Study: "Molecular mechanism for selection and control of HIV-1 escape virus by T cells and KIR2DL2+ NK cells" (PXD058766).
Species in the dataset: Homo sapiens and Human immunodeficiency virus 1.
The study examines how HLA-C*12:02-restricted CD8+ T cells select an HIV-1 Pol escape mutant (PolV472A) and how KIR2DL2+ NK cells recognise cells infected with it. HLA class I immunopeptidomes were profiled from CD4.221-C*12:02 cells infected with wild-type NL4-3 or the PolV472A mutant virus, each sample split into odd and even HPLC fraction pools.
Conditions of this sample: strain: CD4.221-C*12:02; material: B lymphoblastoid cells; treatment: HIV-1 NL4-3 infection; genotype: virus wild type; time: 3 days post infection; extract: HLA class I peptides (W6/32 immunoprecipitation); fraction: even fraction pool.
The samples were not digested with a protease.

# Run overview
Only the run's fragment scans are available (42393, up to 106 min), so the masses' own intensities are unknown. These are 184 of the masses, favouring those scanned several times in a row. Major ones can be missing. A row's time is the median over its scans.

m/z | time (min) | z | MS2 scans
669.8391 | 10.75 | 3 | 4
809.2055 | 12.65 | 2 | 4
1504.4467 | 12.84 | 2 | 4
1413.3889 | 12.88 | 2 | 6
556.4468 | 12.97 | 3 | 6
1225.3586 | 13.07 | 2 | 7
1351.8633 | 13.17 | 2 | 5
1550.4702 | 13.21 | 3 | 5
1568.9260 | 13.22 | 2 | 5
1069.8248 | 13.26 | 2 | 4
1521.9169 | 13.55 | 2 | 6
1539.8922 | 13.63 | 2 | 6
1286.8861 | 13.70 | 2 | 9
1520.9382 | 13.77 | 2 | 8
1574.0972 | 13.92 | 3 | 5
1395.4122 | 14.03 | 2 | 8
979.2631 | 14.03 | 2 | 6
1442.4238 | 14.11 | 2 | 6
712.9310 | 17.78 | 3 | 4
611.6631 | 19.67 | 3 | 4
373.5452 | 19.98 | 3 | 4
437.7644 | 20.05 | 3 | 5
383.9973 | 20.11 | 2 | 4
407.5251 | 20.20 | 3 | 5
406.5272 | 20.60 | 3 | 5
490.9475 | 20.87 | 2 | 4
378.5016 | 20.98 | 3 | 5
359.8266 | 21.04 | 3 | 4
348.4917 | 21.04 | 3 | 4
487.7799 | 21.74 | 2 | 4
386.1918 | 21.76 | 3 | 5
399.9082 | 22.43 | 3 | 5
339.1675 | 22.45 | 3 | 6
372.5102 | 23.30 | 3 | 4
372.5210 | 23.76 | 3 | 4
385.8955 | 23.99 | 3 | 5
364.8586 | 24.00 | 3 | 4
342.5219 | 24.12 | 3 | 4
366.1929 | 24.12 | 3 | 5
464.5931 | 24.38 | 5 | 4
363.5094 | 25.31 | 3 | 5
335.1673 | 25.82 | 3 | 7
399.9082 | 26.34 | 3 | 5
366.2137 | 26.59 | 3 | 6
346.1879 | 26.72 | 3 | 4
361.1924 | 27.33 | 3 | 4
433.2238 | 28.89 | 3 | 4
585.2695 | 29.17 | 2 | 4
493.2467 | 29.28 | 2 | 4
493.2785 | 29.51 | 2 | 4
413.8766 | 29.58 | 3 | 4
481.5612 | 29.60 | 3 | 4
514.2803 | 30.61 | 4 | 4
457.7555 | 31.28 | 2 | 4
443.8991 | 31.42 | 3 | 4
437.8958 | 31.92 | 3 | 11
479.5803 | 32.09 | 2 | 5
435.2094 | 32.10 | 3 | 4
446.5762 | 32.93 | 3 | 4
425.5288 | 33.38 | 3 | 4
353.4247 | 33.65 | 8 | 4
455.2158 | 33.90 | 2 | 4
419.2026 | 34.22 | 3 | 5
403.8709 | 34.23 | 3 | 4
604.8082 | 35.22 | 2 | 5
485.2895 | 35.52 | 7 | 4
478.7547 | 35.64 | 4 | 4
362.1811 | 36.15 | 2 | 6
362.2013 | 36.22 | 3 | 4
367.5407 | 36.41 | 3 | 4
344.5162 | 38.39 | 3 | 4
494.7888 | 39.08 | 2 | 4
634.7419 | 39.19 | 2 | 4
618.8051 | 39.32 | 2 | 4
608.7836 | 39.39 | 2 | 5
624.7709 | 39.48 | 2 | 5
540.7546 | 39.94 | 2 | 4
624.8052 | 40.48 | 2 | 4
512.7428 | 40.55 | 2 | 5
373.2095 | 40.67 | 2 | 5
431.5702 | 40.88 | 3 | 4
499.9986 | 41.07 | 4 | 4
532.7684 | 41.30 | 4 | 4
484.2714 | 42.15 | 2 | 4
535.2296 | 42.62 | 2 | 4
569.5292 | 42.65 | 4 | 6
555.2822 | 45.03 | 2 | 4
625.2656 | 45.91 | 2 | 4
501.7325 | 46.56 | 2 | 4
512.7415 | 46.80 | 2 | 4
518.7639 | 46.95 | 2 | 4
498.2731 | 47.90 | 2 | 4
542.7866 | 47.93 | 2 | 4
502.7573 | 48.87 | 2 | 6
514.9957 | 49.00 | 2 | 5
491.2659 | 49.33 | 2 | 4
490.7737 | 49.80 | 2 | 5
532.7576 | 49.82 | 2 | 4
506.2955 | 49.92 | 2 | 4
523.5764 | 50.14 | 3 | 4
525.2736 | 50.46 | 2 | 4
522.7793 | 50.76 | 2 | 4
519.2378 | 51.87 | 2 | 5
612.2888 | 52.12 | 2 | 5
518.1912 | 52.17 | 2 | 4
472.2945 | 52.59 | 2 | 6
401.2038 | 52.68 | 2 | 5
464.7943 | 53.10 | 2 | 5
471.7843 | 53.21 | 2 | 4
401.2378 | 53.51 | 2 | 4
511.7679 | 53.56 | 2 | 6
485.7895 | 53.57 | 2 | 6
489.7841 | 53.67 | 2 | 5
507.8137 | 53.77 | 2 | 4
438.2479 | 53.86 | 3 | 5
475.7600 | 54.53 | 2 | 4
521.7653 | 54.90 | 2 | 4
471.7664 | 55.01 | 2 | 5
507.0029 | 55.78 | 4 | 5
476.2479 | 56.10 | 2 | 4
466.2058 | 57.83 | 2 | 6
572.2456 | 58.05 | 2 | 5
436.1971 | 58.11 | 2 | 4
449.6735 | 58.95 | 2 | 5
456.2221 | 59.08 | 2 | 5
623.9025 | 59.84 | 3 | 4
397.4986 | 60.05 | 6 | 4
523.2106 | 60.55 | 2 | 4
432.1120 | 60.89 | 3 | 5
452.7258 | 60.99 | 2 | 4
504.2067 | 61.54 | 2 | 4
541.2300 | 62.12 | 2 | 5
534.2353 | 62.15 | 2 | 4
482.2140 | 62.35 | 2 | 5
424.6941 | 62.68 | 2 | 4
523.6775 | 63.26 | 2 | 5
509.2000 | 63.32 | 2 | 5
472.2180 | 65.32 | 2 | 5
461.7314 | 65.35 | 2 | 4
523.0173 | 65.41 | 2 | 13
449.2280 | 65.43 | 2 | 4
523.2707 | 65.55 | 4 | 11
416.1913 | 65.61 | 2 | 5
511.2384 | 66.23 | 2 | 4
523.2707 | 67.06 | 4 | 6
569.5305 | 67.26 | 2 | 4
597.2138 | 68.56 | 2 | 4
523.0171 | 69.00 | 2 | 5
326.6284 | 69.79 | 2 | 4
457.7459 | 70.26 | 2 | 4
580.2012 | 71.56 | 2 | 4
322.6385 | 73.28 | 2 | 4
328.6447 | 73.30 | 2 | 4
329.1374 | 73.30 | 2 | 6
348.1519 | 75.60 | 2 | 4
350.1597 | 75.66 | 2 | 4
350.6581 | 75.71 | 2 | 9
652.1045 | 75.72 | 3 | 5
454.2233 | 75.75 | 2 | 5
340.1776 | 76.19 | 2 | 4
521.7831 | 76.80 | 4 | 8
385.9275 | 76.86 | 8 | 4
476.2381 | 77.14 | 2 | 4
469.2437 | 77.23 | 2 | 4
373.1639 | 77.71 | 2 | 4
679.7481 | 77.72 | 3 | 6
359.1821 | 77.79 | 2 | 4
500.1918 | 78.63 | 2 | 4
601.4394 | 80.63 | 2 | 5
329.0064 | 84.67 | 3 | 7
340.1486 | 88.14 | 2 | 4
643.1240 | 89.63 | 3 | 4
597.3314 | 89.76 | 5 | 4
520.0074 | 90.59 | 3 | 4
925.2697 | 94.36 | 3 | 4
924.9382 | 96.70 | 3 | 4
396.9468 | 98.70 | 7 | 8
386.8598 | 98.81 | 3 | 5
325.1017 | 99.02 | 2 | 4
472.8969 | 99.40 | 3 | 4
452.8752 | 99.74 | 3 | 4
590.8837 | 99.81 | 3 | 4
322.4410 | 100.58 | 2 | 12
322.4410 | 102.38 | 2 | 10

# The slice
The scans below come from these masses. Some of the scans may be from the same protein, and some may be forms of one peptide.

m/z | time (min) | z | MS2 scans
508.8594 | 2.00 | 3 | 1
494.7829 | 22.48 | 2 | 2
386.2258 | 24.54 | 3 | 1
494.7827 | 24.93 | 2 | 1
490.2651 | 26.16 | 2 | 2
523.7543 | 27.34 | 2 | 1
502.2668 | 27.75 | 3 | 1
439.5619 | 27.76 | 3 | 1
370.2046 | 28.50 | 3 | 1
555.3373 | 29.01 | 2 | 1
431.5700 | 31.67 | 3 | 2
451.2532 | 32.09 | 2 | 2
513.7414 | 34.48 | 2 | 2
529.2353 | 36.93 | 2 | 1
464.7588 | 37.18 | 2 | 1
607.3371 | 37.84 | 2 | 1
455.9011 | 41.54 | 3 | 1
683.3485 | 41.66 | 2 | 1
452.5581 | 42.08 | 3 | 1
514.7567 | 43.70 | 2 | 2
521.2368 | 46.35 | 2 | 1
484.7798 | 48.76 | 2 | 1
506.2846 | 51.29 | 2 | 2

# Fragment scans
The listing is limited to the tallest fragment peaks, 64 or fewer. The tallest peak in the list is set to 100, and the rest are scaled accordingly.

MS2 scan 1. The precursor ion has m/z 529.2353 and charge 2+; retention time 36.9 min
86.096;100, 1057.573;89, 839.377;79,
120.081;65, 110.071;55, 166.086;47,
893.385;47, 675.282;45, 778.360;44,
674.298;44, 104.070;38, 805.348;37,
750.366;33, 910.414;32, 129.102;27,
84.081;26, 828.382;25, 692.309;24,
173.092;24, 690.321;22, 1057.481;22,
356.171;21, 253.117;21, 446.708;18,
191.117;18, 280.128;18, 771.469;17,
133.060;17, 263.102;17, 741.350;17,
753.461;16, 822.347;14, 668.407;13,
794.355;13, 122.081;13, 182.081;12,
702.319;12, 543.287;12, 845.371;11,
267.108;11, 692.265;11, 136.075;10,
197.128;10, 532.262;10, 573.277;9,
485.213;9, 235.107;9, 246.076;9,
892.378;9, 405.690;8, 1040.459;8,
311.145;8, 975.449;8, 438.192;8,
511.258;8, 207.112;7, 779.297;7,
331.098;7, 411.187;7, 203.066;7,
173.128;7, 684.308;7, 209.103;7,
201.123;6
Peak assignments: L/I immonium at 86.096, F immonium at 120.081, y1 at 166.086, a2 at 173.128, b2 at 201.123, y2-H2O at 235.107, y2 at 253.117, b5 at 543.287, b6 at 690.321, b7-CH4SO at 741.350, b7 at 805.348, b8-CH4SO at 828.382, b8 at 892.378
Top candidate: ISRGEM(+15.99)DSF
Conf.: 0.99
Source protein: Activating signal cointegrator 1 complex subunit 3 (ASCC3, Q8N3C0)

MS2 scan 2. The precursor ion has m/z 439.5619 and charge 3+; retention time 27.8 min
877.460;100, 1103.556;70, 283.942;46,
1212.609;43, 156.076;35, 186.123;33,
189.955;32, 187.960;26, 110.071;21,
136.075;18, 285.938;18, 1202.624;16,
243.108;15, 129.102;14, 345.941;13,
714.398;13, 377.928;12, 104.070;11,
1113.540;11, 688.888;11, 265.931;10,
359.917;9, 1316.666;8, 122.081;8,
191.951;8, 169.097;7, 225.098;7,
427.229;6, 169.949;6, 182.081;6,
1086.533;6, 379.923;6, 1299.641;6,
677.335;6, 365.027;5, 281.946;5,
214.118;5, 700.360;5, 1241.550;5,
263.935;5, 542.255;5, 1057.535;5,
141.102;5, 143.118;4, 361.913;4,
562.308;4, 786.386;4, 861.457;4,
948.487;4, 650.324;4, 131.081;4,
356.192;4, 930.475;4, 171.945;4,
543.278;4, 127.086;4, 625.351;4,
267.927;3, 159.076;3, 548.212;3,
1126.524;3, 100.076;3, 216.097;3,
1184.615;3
Peak assignments: H immonium at 110.071, Y immonium at 136.075, y1 at 156.076, a2 at 186.123, b2 at 214.118, y2-H2O at 225.098, y2 at 243.108, y3 at 356.192, y4 at 427.229, y5 at 542.255, y9-H2O 2+ at 543.278, internal-YRNK at 562.308, b9-NH3 at 1057.535, y9-NH3 at 1086.533, y9 at 1103.556, y10-H2O at 1184.615, y10 at 1202.624, precursor at 1316.666
Top candidate: NVYRNKDALSH
Conf.: 0.99
Source protein: Complex I assembly factor TIMMDC1, mitochondrial (TIMMDC1, Q9NPL8)

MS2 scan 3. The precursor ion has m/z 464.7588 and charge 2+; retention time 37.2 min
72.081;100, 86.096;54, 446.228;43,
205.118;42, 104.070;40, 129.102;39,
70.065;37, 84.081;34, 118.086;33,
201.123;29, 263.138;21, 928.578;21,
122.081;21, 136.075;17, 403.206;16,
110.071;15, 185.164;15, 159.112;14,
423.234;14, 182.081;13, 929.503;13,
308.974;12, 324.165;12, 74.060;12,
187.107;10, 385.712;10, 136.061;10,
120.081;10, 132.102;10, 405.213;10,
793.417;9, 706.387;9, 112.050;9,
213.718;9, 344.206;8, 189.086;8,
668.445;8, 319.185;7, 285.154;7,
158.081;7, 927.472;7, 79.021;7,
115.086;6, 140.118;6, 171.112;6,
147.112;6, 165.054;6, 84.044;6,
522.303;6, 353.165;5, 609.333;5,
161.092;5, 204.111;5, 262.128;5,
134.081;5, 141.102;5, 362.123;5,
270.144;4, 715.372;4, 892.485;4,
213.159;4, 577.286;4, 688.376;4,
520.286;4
Peak assignments: V immonium at 72.081, T immonium at 74.060, H immonium at 110.071, y1 at 118.086, a2 at 159.112, b2 at 187.107, y2 at 205.118, b3 at 324.165, b4 at 423.234, b5 at 522.303, b7-H2O at 706.387, b8-H2O at 793.417
Top candidate: VSHVVTTSV
Conf.: 0.99
Source protein: Actin-like protein 6A (ACTL6A, O96019)

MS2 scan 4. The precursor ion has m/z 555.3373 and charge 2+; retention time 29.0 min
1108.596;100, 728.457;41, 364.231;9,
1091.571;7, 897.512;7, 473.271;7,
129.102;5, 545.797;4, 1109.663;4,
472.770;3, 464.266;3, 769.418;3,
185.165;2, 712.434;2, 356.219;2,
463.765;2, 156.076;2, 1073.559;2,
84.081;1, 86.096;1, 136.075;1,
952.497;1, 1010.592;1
Peak assignments: K-NH3 immonium at 84.081, L/I immonium at 86.096, y1 at 156.076, a2 at 185.165, y7 at 769.418, y8 at 897.512, y9 at 1010.592, precursor at 1109.663
Top candidate: VIKSVGKIEH
Conf.: 0.90
Source protein: DNA damage-binding protein 1 (DDB1, Q16531)

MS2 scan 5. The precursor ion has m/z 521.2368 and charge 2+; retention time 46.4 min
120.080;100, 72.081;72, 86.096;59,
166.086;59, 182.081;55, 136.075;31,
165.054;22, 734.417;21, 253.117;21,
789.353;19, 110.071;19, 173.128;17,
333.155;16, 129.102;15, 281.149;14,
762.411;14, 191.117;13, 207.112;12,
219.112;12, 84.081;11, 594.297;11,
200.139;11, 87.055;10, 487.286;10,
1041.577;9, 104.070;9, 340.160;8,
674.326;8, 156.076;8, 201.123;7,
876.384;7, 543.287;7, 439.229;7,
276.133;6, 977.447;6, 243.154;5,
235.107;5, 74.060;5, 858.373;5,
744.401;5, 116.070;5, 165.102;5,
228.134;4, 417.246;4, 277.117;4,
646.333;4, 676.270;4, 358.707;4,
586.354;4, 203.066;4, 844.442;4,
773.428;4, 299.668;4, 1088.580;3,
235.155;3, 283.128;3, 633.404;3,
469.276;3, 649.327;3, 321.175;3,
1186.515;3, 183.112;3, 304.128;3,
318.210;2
Against scan 1, this peptide measures about 16.00 Da lighter. Shared peaks include that scan's b2, b5, y1 and y2. Moved by the same mass: that scan's b6 to 674.326, b7 to 789.353, b8 to 876.384.
Peak assignments: L/I immonium at 86.096, F immonium at 120.080, y1 at 166.086, a2 at 173.128, b2-H2O at 183.112, b2 at 201.123, y2-H2O at 235.107, y2 at 253.117, b5 at 543.287, a6 at 646.333, b6 at 674.326, b7 at 789.353, b8-H2O at 858.373, b8 at 876.384
Top candidate: ISRGEMDSF
Conf.: 0.99
Source protein: Activating signal cointegrator 1 complex subunit 3 (ASCC3, Q8N3C0)

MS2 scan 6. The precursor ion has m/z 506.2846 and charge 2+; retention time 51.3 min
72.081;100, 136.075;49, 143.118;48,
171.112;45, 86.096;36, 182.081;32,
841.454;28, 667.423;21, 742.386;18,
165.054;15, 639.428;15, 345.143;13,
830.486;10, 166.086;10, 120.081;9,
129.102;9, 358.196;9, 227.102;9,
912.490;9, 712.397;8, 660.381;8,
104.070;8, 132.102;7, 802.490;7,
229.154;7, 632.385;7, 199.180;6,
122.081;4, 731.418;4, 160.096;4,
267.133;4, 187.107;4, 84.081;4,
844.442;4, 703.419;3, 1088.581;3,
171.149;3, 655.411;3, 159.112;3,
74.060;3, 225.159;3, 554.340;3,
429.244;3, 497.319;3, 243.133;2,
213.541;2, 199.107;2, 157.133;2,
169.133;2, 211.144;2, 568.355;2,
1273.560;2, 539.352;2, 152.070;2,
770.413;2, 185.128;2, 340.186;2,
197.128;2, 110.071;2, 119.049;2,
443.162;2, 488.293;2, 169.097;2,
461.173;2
Peak assignments: V immonium at 72.081, L/I immonium at 86.096, Y immonium at 136.075, a2 at 143.118, internal-AL-CO at 157.133, b2 at 171.112, y1 at 182.081, internal-AL at 185.128, y2 at 345.143, b6 at 554.340, a7 at 639.428, b7 at 667.423, y6 at 742.386, a8 at 802.490, b8 at 830.486, y7 at 841.454, y8 at 912.490
Top candidate: VAVGRALYY
Conf.: 0.99
Source protein: DNA damage-binding protein 1 (DDB1, Q16531)

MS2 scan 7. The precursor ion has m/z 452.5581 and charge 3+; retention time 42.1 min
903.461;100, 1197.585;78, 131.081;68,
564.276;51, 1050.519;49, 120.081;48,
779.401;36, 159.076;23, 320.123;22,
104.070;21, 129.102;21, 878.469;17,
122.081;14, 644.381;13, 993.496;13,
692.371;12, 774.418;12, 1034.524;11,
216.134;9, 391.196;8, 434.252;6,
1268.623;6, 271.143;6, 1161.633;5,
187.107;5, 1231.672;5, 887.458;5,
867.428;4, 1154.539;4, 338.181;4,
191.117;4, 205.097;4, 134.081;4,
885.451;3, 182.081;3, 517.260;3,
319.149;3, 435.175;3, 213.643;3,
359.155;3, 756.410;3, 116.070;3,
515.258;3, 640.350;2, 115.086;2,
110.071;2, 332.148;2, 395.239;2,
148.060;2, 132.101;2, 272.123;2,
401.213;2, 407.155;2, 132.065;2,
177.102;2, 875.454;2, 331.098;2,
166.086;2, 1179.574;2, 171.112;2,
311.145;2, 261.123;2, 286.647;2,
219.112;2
Peak assignments: F immonium at 120.081, a2 at 131.081, b2 at 159.076, internal-FG-CO at 177.102, y1 at 182.081, internal-VS at 187.107, internal-AF-CO at 191.117, internal-FG at 205.097, internal-SK at 216.134, internal-AF at 219.112, internal-GDV at 272.123, internal-FGD at 320.123, y2 at 338.181, internal-GDVS at 359.155, y4 at 564.276, y5 at 692.371, y6 at 779.401, y7 at 878.469, y8 at 993.496, y9 at 1050.519, y10-H2O at 1179.574, y10 at 1197.585, y11 at 1268.623
Top candidate: SAFGDVSKPERY
Conf.: 0.99
Source protein: Endoplasmic reticulum resident protein 44 (ERP44, Q9BS26)

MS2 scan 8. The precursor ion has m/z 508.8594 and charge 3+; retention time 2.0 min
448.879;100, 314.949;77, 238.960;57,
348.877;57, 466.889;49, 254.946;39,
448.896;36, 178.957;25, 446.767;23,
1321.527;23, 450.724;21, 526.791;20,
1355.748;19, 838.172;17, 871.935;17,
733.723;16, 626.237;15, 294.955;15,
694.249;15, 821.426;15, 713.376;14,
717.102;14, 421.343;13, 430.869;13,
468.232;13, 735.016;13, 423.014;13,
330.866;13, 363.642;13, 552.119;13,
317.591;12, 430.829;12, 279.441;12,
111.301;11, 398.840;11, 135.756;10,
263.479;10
Peak assignments: nothing assigned
Top candidate: unidentified

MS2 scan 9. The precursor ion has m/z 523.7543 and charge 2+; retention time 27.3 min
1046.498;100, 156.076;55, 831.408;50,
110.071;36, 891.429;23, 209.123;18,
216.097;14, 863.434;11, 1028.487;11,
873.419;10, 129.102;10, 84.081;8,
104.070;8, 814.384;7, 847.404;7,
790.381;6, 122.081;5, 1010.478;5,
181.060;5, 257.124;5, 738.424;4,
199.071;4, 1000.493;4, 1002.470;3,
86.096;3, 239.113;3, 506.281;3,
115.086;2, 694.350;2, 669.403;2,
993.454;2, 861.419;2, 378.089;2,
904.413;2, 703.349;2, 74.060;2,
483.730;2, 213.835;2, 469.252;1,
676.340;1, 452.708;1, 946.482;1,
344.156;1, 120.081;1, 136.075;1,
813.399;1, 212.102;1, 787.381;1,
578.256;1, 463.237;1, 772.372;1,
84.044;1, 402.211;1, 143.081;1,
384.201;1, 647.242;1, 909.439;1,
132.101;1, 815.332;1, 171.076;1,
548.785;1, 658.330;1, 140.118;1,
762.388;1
Peak assignments: T immonium at 74.060, Q-NH3 immonium at 84.044, H immonium at 110.071, F immonium at 120.081, y1 at 156.076, b2-NH3 at 199.071, b2 at 216.097, y2-H2O at 239.113, y2 at 257.124, y3 at 344.156, b4 at 469.252, y5 at 578.256, internal-PRFSST at 676.340, b6 at 703.349, a7 at 762.388, b7-H2O at 772.372, b7 at 790.381, y7-H2O at 813.399, y7-NH3 at 814.384, y7 at 831.408, a8 at 863.434, b8-H2O at 873.419, b8 at 891.429, precursor at 1046.498
Top candidate: SQPRFSSTH
Conf.: 0.99
Source protein: Alpha-ketoglutarate-dependent dioxygenase FTO (FTO, Q9C0B1)

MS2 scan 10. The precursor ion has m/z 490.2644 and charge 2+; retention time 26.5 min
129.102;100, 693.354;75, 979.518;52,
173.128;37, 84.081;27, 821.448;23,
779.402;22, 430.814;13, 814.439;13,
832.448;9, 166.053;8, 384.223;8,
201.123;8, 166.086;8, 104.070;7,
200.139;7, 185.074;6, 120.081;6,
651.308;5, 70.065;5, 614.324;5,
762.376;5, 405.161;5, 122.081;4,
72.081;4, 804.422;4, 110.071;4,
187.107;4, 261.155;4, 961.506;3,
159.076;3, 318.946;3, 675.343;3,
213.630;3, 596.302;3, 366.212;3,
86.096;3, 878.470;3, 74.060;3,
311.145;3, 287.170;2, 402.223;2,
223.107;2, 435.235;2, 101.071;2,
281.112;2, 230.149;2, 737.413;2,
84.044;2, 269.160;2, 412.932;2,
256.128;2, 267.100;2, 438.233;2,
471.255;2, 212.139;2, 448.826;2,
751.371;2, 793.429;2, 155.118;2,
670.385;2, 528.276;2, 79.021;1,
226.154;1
Peak assignments: P immonium at 70.065, T immonium at 74.060, K-NH3 immonium at 84.081, F immonium at 120.081, b2 at 159.076, y1 at 166.086, y2 at 223.107, internal-PGT at 256.128, b3-H2O at 269.160, b3 at 287.170, b4-H2O at 366.212, b4 at 384.223, y8-H2O 2+ at 402.223, y4 at 438.233, internal-PGTKS at 471.255, internal-PGTKSG at 528.276, y6 at 596.302, b7 at 670.385, y7-H2O at 675.343, y7 at 693.354, y8-NH3 at 804.422, b9 at 814.439, y8 at 821.448, precursor at 979.518
Top candidate: SAKPGTKSGF
Conf.: 0.99
Source protein: Nuclear pore complex protein Nup153 (NUP153, P49790)

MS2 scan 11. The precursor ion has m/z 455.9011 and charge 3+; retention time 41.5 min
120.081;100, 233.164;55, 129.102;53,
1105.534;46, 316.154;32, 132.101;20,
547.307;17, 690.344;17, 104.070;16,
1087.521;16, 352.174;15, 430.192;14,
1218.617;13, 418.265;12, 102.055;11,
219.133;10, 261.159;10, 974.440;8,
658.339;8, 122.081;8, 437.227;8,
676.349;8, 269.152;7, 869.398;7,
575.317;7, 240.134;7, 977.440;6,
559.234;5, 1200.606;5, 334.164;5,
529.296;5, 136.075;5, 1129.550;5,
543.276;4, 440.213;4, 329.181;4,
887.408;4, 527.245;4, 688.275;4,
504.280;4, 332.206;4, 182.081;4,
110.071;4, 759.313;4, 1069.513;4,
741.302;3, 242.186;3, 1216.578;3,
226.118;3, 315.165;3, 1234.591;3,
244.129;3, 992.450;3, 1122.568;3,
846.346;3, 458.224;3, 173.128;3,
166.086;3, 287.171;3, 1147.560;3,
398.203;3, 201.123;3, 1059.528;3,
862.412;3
Peak assignments: E immonium at 102.055, F immonium at 120.081, y1 at 132.101, y2-H2O at 201.123, y2 at 219.133, a2 at 233.164, internal-IK at 242.186, b4-NH3 2+ at 244.129, b2 at 261.159, internal-KAS at 287.171, internal-KDA at 315.165, internal-EKA at 329.181, y4 at 418.265, internal-KDAD at 430.192, internal-EEKA at 458.224, b4 at 504.280, y5-H2O at 529.296, y5 at 547.307, b5 at 575.317, y6-H2O at 658.339, y6 at 676.349, b6 at 690.344, y8 at 862.412, y9 at 977.440, y10-H2O at 1087.521, y10 at 1105.534, b10-H2O at 1129.550, b10 at 1147.560, y11-H2O at 1200.606, b11-H2O at 1216.578, y11 at 1218.617, b11 at 1234.591
Top candidate: FIKDADEEKASL
Conf.: 0.99
Source protein: CAP-Gly domain-containing linker protein 1 (CLIP1, P30622)

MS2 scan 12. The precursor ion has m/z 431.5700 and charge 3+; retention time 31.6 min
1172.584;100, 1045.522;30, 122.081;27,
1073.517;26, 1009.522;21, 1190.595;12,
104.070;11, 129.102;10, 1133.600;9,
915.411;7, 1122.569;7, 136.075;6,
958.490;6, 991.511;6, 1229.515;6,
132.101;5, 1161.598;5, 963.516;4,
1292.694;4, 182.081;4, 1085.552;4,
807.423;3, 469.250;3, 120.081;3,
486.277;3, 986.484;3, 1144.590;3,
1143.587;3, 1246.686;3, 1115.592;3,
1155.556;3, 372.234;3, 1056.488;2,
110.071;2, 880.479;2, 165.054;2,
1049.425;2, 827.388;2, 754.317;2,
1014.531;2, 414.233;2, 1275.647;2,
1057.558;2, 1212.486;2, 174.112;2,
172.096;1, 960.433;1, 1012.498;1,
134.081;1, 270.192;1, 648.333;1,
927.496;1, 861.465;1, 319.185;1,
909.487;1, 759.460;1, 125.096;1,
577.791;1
Peak assignments: F immonium at 120.081, y1 at 132.101, b3 at 372.234, b4-NH3 at 469.250, b4 at 486.277, y7 at 807.423, b8-H2O at 909.487, b8 at 927.496, b9 at 1014.531, a10 at 1133.600, b10-H2O at 1143.587, b10-H2O isotope at 1144.590, b10 at 1161.598, precursor at 1292.694
Top candidate: RSKNPSKESFL
Conf.: 0.90
Source protein: Intermembrane lipid transfer protein VPS13A (VPS13A, Q96RL7)

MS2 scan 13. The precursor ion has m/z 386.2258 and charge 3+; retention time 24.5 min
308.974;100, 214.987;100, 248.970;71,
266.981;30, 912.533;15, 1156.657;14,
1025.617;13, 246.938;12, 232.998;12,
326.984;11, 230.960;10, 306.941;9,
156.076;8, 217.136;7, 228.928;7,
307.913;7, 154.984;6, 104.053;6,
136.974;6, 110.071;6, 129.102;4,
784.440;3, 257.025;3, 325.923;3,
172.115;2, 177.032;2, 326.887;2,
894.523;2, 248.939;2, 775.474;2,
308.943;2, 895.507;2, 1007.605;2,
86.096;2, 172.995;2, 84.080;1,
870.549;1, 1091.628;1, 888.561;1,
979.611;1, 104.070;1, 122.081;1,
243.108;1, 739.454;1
Peak assignments: K-NH3 immonium at 84.080, L/I immonium at 86.096, M immonium at 104.053, H immonium at 110.071, y1 at 156.076, a2 at 217.136, y2 at 243.108, y7 at 784.440, y8-H2O at 894.523, y8-NH3 at 895.507, y8 at 912.533, y9-H2O at 1007.605, y9 at 1025.617, precursor at 1156.657
Top candidate: MLKGRKSLSH
Conf.: 0.90
Source protein: Large ribosomal subunit protein bL34m (MRPL34, Q9BQ48)

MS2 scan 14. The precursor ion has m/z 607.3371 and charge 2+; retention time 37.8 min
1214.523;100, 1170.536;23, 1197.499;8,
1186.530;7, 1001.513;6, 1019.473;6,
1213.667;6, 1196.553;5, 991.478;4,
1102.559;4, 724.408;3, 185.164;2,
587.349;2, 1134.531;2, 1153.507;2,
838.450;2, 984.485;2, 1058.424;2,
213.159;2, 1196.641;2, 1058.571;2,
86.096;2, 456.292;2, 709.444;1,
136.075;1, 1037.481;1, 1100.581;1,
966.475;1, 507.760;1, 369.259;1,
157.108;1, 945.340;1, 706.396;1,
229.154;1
Peak assignments: L/I immonium at 86.096, Y immonium at 136.075, a2 at 185.164, b2 at 213.159, y2 at 229.154, y5 at 587.349, y6-H2O at 706.396, y6 at 724.408, y7 at 838.450, y8-NH3 at 984.485, y8 at 1001.513, y9 at 1100.581, precursor at 1213.667
Top candidate: LVYNHTTRPL
Conf.: 0.90
Source protein: Kunitz-type protease inhibitor 1 (SPINT1, O43278)

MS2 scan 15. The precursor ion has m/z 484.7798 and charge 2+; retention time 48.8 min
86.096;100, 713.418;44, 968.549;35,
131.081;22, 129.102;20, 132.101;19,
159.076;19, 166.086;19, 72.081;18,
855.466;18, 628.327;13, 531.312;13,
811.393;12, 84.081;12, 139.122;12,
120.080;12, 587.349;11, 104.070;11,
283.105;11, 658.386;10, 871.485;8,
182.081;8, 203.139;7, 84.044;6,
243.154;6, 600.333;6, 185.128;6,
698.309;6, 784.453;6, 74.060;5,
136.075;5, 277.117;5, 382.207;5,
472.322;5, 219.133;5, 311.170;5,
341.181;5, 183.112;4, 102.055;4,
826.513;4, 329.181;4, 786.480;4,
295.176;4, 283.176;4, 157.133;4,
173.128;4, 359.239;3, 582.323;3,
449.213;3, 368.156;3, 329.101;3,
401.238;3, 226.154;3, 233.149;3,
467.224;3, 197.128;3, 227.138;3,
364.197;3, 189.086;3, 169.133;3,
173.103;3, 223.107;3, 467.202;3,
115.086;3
Peak assignments: a1 at 84.044, K-NH3 immonium at 84.081, L/I immonium at 86.096, y1 at 132.101, a3 at 283.176, b3 at 311.170, b7 2+ at 341.181, y3 at 359.239, b4-H2O at 364.197, b4 at 382.207, y4 at 472.322, y5 at 587.349, y6 at 658.386, y7 at 786.480, precursor at 968.549
Top candidate: (-17.03)-QAKADLARL
Conf.: 0.99
Source protein: 28 kDa heat- and acid-stable phosphoprotein (PDAP1, Q13442)

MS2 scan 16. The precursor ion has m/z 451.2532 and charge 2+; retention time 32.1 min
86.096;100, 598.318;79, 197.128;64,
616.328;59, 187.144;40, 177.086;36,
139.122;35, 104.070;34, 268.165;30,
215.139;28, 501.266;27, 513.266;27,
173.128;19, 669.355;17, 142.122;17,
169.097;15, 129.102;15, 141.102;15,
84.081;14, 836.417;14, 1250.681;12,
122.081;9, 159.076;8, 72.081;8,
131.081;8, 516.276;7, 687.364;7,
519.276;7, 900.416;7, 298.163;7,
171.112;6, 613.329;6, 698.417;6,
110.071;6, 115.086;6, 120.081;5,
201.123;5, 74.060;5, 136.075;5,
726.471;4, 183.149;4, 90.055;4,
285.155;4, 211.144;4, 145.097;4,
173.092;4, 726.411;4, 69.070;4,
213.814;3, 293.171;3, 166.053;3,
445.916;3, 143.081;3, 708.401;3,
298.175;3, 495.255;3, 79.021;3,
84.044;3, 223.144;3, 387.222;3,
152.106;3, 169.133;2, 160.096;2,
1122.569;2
Peak assignments: V immonium at 72.081, T immonium at 74.060, L/I immonium at 86.096, internal-TA-CO at 145.097, internal-AV at 171.112, internal-TA at 173.092, internal-TV-CO at 173.128, a2 at 187.144, b2-H2O at 197.128, internal-TV at 201.123, b2 at 215.139, y3-H2O at 268.165, y4 at 387.222, b6-H2O at 598.318, b6 at 616.328, b7-H2O at 669.355, b7 at 687.364
Top candidate: LTVNSTAVP
Conf.: 0.50
Lower-ranked matches: LTTAQTLGP (confidence 0.20)
The fragments do not clearly separate these candidates.

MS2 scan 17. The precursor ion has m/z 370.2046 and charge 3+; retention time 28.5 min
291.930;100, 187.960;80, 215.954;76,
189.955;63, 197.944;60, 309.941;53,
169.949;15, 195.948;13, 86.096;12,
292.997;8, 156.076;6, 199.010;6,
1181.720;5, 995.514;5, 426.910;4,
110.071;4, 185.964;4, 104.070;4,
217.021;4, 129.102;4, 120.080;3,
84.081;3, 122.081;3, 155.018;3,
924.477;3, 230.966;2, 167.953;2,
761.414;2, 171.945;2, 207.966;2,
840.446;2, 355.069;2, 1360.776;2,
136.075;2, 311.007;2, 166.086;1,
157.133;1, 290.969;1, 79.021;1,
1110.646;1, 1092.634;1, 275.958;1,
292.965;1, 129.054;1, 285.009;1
Peak assignments: L/I immonium at 86.096, H immonium at 110.071, Y immonium at 136.075, y1 at 156.076, a2 at 157.133, y6 at 761.414, y7 at 924.477, y8 at 995.514
Top candidate: IAYHRALQH
Conf.: 0.45
Source protein: Peregrin (BRPF1, P55201), if the peptide is right

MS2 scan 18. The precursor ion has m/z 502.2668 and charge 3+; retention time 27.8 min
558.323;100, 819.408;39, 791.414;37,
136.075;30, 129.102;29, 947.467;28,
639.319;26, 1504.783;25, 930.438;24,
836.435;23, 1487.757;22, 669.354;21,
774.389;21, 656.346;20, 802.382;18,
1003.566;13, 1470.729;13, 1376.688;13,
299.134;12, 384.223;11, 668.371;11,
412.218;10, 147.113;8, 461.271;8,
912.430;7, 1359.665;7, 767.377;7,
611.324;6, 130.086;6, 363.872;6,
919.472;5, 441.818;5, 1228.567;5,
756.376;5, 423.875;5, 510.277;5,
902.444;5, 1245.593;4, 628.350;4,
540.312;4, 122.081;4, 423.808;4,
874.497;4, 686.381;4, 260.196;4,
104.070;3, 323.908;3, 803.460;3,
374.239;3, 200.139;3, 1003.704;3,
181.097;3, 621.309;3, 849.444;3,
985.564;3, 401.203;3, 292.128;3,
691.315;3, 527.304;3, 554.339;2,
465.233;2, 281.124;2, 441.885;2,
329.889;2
Peak assignments: y1-H2O at 129.102, y1-NH3 at 130.086, Y immonium at 136.075, y1 at 147.113, b2 at 200.139, y2 at 260.196, internal-PSN-H2O at 281.124, internal-YQ at 292.128, internal-PSN at 299.134, y3 at 374.239, b7-H2O 2+ at 401.203, internal-PSNI at 412.218, y4 at 461.271, b8-H2O 2+ at 465.233, b5-NH3 at 510.277, b5 at 527.304, y5-H2O at 540.312, y5 at 558.323, a6 at 628.350, b6-NH3 at 639.319, b6 at 656.346, y6-H2O at 668.371, y6-NH3 at 669.354, y6 at 686.381, a7 at 791.414, b7-NH3 at 802.382, b7 at 819.408, y7 at 849.444, a8 at 919.472, b8-NH3 at 930.438, b8 at 947.467, b11-NH3 at 1228.567, b11 at 1245.593, y12-NH3 at 1359.665, y12 at 1376.688, precursor at 1504.783
Top candidate: KARGNEYQPSNIK
Conf.: 0.99
Source protein: Large ribosomal subunit protein bL34m (MRPL34, Q9BQ48)

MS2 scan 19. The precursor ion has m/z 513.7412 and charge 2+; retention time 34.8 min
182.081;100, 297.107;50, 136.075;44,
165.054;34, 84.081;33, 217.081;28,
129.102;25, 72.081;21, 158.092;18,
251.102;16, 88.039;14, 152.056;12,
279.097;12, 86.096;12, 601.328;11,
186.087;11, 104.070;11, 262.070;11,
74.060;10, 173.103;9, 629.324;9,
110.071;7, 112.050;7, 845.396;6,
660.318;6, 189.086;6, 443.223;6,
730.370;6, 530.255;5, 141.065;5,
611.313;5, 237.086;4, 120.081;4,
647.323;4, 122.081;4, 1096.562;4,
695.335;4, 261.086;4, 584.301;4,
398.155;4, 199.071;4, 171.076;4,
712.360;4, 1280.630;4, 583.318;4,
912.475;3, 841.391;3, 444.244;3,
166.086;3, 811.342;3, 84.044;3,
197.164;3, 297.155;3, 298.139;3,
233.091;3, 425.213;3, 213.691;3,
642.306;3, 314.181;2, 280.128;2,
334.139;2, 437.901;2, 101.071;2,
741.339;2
Peak assignments: V immonium at 72.081, T immonium at 74.060, E-H2O immonium at 84.044, K-NH3 immonium at 84.081, D immonium at 88.039, Y immonium at 136.075, a2 at 158.092, y1 at 182.081, b2 at 186.087, internal-ES-CO at 189.086, internal-ES-H2O at 199.071, internal-ES at 217.081, y2-H2O at 279.097, y2 at 297.107, b3-NH3 at 297.155, b3 at 314.181, y3 at 398.155, b4-H2O at 425.213, b4 at 443.223, internal-KESV at 444.244, b5 at 530.255, a6 at 601.328, b6-H2O at 611.313, b6 at 629.324, b7-H2O at 712.360, b7 at 730.370, y7 at 841.391, b8 at 845.396
Top candidate: NAKESVTDY
Conf.: 0.99
Source protein: Protein PRRC2C (PRRC2C, Q9Y520)

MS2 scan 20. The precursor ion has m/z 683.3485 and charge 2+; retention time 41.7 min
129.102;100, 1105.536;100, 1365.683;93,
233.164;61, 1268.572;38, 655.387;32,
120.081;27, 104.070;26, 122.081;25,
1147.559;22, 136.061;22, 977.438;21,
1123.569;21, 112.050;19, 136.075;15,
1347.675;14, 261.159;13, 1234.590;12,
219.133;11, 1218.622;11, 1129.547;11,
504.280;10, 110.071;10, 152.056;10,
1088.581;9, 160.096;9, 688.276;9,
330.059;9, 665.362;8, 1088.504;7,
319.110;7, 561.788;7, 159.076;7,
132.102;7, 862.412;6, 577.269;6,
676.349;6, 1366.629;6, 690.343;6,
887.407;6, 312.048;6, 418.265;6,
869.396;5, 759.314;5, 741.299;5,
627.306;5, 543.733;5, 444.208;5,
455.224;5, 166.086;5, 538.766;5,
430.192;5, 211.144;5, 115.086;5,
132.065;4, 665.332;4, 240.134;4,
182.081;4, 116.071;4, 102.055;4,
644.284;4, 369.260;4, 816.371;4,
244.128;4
The same neutral mass as scan 11, in a different charge state and at about the same time. Recurring here: that scan's y1, y2, y4, y6, y8, y9, y10 and y11.
Peak assignments: E immonium at 102.055, F immonium at 120.081, y1 at 132.102, y2 at 219.133, a2 at 233.164, b2 at 261.159, y4 at 418.265, internal-KDAD at 430.192, b4 at 504.280, b9 2+ at 538.766, y6 at 676.349, b6 at 690.343, y8 at 862.412, y9 at 977.438, y10-NH3 at 1088.504, y10 at 1105.536, b10-H2O at 1129.547, b10 at 1147.559, y11 at 1218.622, b11 at 1234.590, precursor at 1365.683
Top candidate: FIKDADEEKASL
Conf.: 0.99
Source protein: CAP-Gly domain-containing linker protein 1 (CLIP1, P30622)

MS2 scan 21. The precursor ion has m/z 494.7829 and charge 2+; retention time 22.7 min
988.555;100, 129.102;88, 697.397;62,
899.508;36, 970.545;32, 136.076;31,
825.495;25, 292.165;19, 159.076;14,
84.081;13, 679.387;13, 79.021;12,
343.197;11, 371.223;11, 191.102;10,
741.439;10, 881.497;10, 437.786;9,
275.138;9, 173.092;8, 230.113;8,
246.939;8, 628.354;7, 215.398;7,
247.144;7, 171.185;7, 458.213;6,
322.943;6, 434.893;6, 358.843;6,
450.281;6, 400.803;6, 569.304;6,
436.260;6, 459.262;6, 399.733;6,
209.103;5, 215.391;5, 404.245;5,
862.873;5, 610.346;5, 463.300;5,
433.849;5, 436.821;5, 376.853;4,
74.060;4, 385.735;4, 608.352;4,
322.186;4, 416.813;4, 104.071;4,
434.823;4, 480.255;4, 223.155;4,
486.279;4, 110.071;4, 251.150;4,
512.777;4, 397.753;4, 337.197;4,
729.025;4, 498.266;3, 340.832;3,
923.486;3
Peak assignments: T immonium at 74.060, K-NH3 immonium at 84.081, H immonium at 110.071, Y immonium at 136.076, internal-GT at 159.076, y2-H2O at 173.092, y2 at 191.102, internal-AH at 209.103, internal-HL-CO at 223.155, y3-H2O at 230.113, internal-HL at 251.150, b2-NH3 at 275.138, b2 at 292.165, internal-AHL at 322.186, internal-KAH at 337.197, y4-H2O at 343.197, b6 2+ at 371.223, b7 2+ at 399.733, y8-H2O 2+ at 404.245, internal-KAHL at 450.281, y5-H2O at 480.255, y5 at 498.266, y6 at 569.304, b5-H2O at 610.346, b5 at 628.354, y7-H2O at 679.387, y7 at 697.397, b6 at 741.439, y8 at 825.495, b8-H2O at 881.497, b8 at 899.508, precursor at 988.555
Top candidate: YKKAHLGTA
Conf.: 0.99
Source protein: Small ribosomal subunit protein uS12 (RPS23, P62266)

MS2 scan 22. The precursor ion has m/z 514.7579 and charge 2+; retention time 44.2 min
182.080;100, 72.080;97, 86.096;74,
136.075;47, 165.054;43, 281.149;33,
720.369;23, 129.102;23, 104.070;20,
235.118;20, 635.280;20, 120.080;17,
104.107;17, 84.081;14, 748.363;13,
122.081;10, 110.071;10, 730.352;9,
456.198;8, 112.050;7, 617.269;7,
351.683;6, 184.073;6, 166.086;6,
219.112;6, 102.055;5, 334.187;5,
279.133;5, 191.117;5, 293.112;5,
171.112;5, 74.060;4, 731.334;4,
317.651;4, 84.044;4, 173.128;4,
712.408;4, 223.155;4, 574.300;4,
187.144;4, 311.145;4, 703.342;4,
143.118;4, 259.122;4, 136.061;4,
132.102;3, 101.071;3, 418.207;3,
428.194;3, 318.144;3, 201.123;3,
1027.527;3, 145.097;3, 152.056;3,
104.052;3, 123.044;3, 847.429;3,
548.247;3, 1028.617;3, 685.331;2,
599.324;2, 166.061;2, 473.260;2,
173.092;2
Peak assignments: V immonium at 72.080, K-NH3 immonium at 84.081, L/I immonium at 86.096, M immonium at 104.052, Y immonium at 136.075, internal-SI-CO at 173.128, y1 at 182.080, internal-SI at 201.123, y2 at 281.149, b6 2+ at 318.144, b5 at 548.247, b6-H2O at 617.269, b6 at 635.280, a7 at 720.369, b7-H2O at 730.352, b7-NH3 at 731.334, b7 at 748.363, b8 at 847.429
Top candidate: SSKMNSIVY
Conf.: 0.98
Source protein: Protein PRRC2C (PRRC2C, Q9Y520)

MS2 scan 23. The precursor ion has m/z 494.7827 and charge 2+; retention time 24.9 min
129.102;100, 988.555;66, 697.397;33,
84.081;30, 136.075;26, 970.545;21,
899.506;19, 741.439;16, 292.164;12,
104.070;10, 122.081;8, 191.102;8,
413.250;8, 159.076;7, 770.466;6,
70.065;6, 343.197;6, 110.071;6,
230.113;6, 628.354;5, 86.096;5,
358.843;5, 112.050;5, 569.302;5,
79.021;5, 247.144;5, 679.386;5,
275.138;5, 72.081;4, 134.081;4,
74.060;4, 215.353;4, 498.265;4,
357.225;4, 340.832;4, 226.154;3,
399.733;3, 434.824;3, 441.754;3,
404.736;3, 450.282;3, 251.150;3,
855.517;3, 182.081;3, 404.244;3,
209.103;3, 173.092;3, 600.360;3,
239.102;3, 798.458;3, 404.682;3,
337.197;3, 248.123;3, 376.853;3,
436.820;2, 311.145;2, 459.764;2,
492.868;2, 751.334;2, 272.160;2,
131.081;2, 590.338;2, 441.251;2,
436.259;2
The same precursor as scan 21, but 2 min later. Recurring here: scan 21's b5, b6, b7 2+, b8, y2, y5, y6 and y7.
Peak assignments: T immonium at 74.060, K-NH3 immonium at 84.081, L/I immonium at 86.096, H immonium at 110.071, Y immonium at 136.075, y2-H2O at 173.092, y2 at 191.102, y3-H2O at 230.113, y3 at 248.123, internal-LGT at 272.160, b2-NH3 at 275.138, b2 at 292.164, internal-KAH at 337.197, y4-H2O at 343.197, b7 2+ at 399.733, y8-H2O 2+ at 404.244, y8-NH3 2+ at 404.736, y8 2+ at 413.250, b8-H2O 2+ at 441.251, internal-KAHL at 450.282, y5 at 498.265, y6 at 569.302, a5 at 600.360, b5 at 628.354, y7-H2O at 679.386, y7 at 697.397, b6 at 741.439, a7 at 770.466, b7 at 798.458, b8 at 899.506, precursor at 988.555
Top candidate: YKKAHLGTA
Conf.: 0.99
Source protein: Small ribosomal subunit protein uS12 (RPS23, P62266)

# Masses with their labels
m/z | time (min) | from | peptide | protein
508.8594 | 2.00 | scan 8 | no label | -
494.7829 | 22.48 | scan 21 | YKKAHLGTA | RPS23
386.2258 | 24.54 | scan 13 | MLKGRKSLSH | MRPL34
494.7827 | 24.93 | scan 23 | YKKAHLGTA | RPS23
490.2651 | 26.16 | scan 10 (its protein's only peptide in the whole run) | SAKPGTKSGF | NUP153 (rests on one peptide)
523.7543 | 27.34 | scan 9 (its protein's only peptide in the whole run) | SQPRFSSTH | FTO (rests on one peptide)
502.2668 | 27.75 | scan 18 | KARGNEYQPSNIK | MRPL34
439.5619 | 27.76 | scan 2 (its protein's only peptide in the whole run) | NVYRNKDALSH | TIMMDC1 (rests on one peptide)
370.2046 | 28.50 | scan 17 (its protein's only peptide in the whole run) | IAYHRALQH (only a guess) | BRPF1, if the peptide is right (rests on one peptide)
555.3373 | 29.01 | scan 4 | VIKSVGKIEH | DDB1
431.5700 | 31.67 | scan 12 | RSKNPSKESFL | VPS13A
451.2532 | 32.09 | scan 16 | LTVNSTAVP (uncertain) | -
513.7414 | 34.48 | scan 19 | NAKESVTDY | PRRC2C
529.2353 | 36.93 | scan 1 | ISRGEM(+15.99)DSF | ASCC3
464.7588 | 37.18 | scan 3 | VSHVVTTSV | ACTL6A
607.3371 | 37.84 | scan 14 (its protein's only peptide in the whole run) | LVYNHTTRPL | SPINT1 (rests on one peptide)
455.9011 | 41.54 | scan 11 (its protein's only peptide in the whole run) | FIKDADEEKASL | CLIP1 (rests on one peptide)
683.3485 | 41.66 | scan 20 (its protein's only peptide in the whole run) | FIKDADEEKASL | CLIP1 (rests on one peptide)
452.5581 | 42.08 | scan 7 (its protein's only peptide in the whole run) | SAFGDVSKPERY | ERP44 (rests on one peptide)
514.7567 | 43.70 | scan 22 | SSKMNSIVY | PRRC2C
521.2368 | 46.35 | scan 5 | ISRGEMDSF | ASCC3
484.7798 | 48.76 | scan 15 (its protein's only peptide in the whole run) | (-17.03)-QAKADLARL | PDAP1 (rests on one peptide)
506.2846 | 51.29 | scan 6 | VAVGRALYY | DDB1

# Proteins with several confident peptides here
- Scans 4 and 6: 2 peptides of DNA damage-binding protein 1 (DDB1, Q16531). These scans cover residues 510-518 and 1061-1070 of its 1140 residues.
- Scans 13 and 18: 2 peptides of Large ribosomal subunit protein bL34m (MRPL34, Q9BQ48). These scans cover residues 47-59 and 83-92 of its 92 residues.
- Scans 19 and 22: 2 peptides of Protein PRRC2C (PRRC2C, Q9Y520). These scans cover residues 2182-2190 and 2699-2707 of its 2896 residues.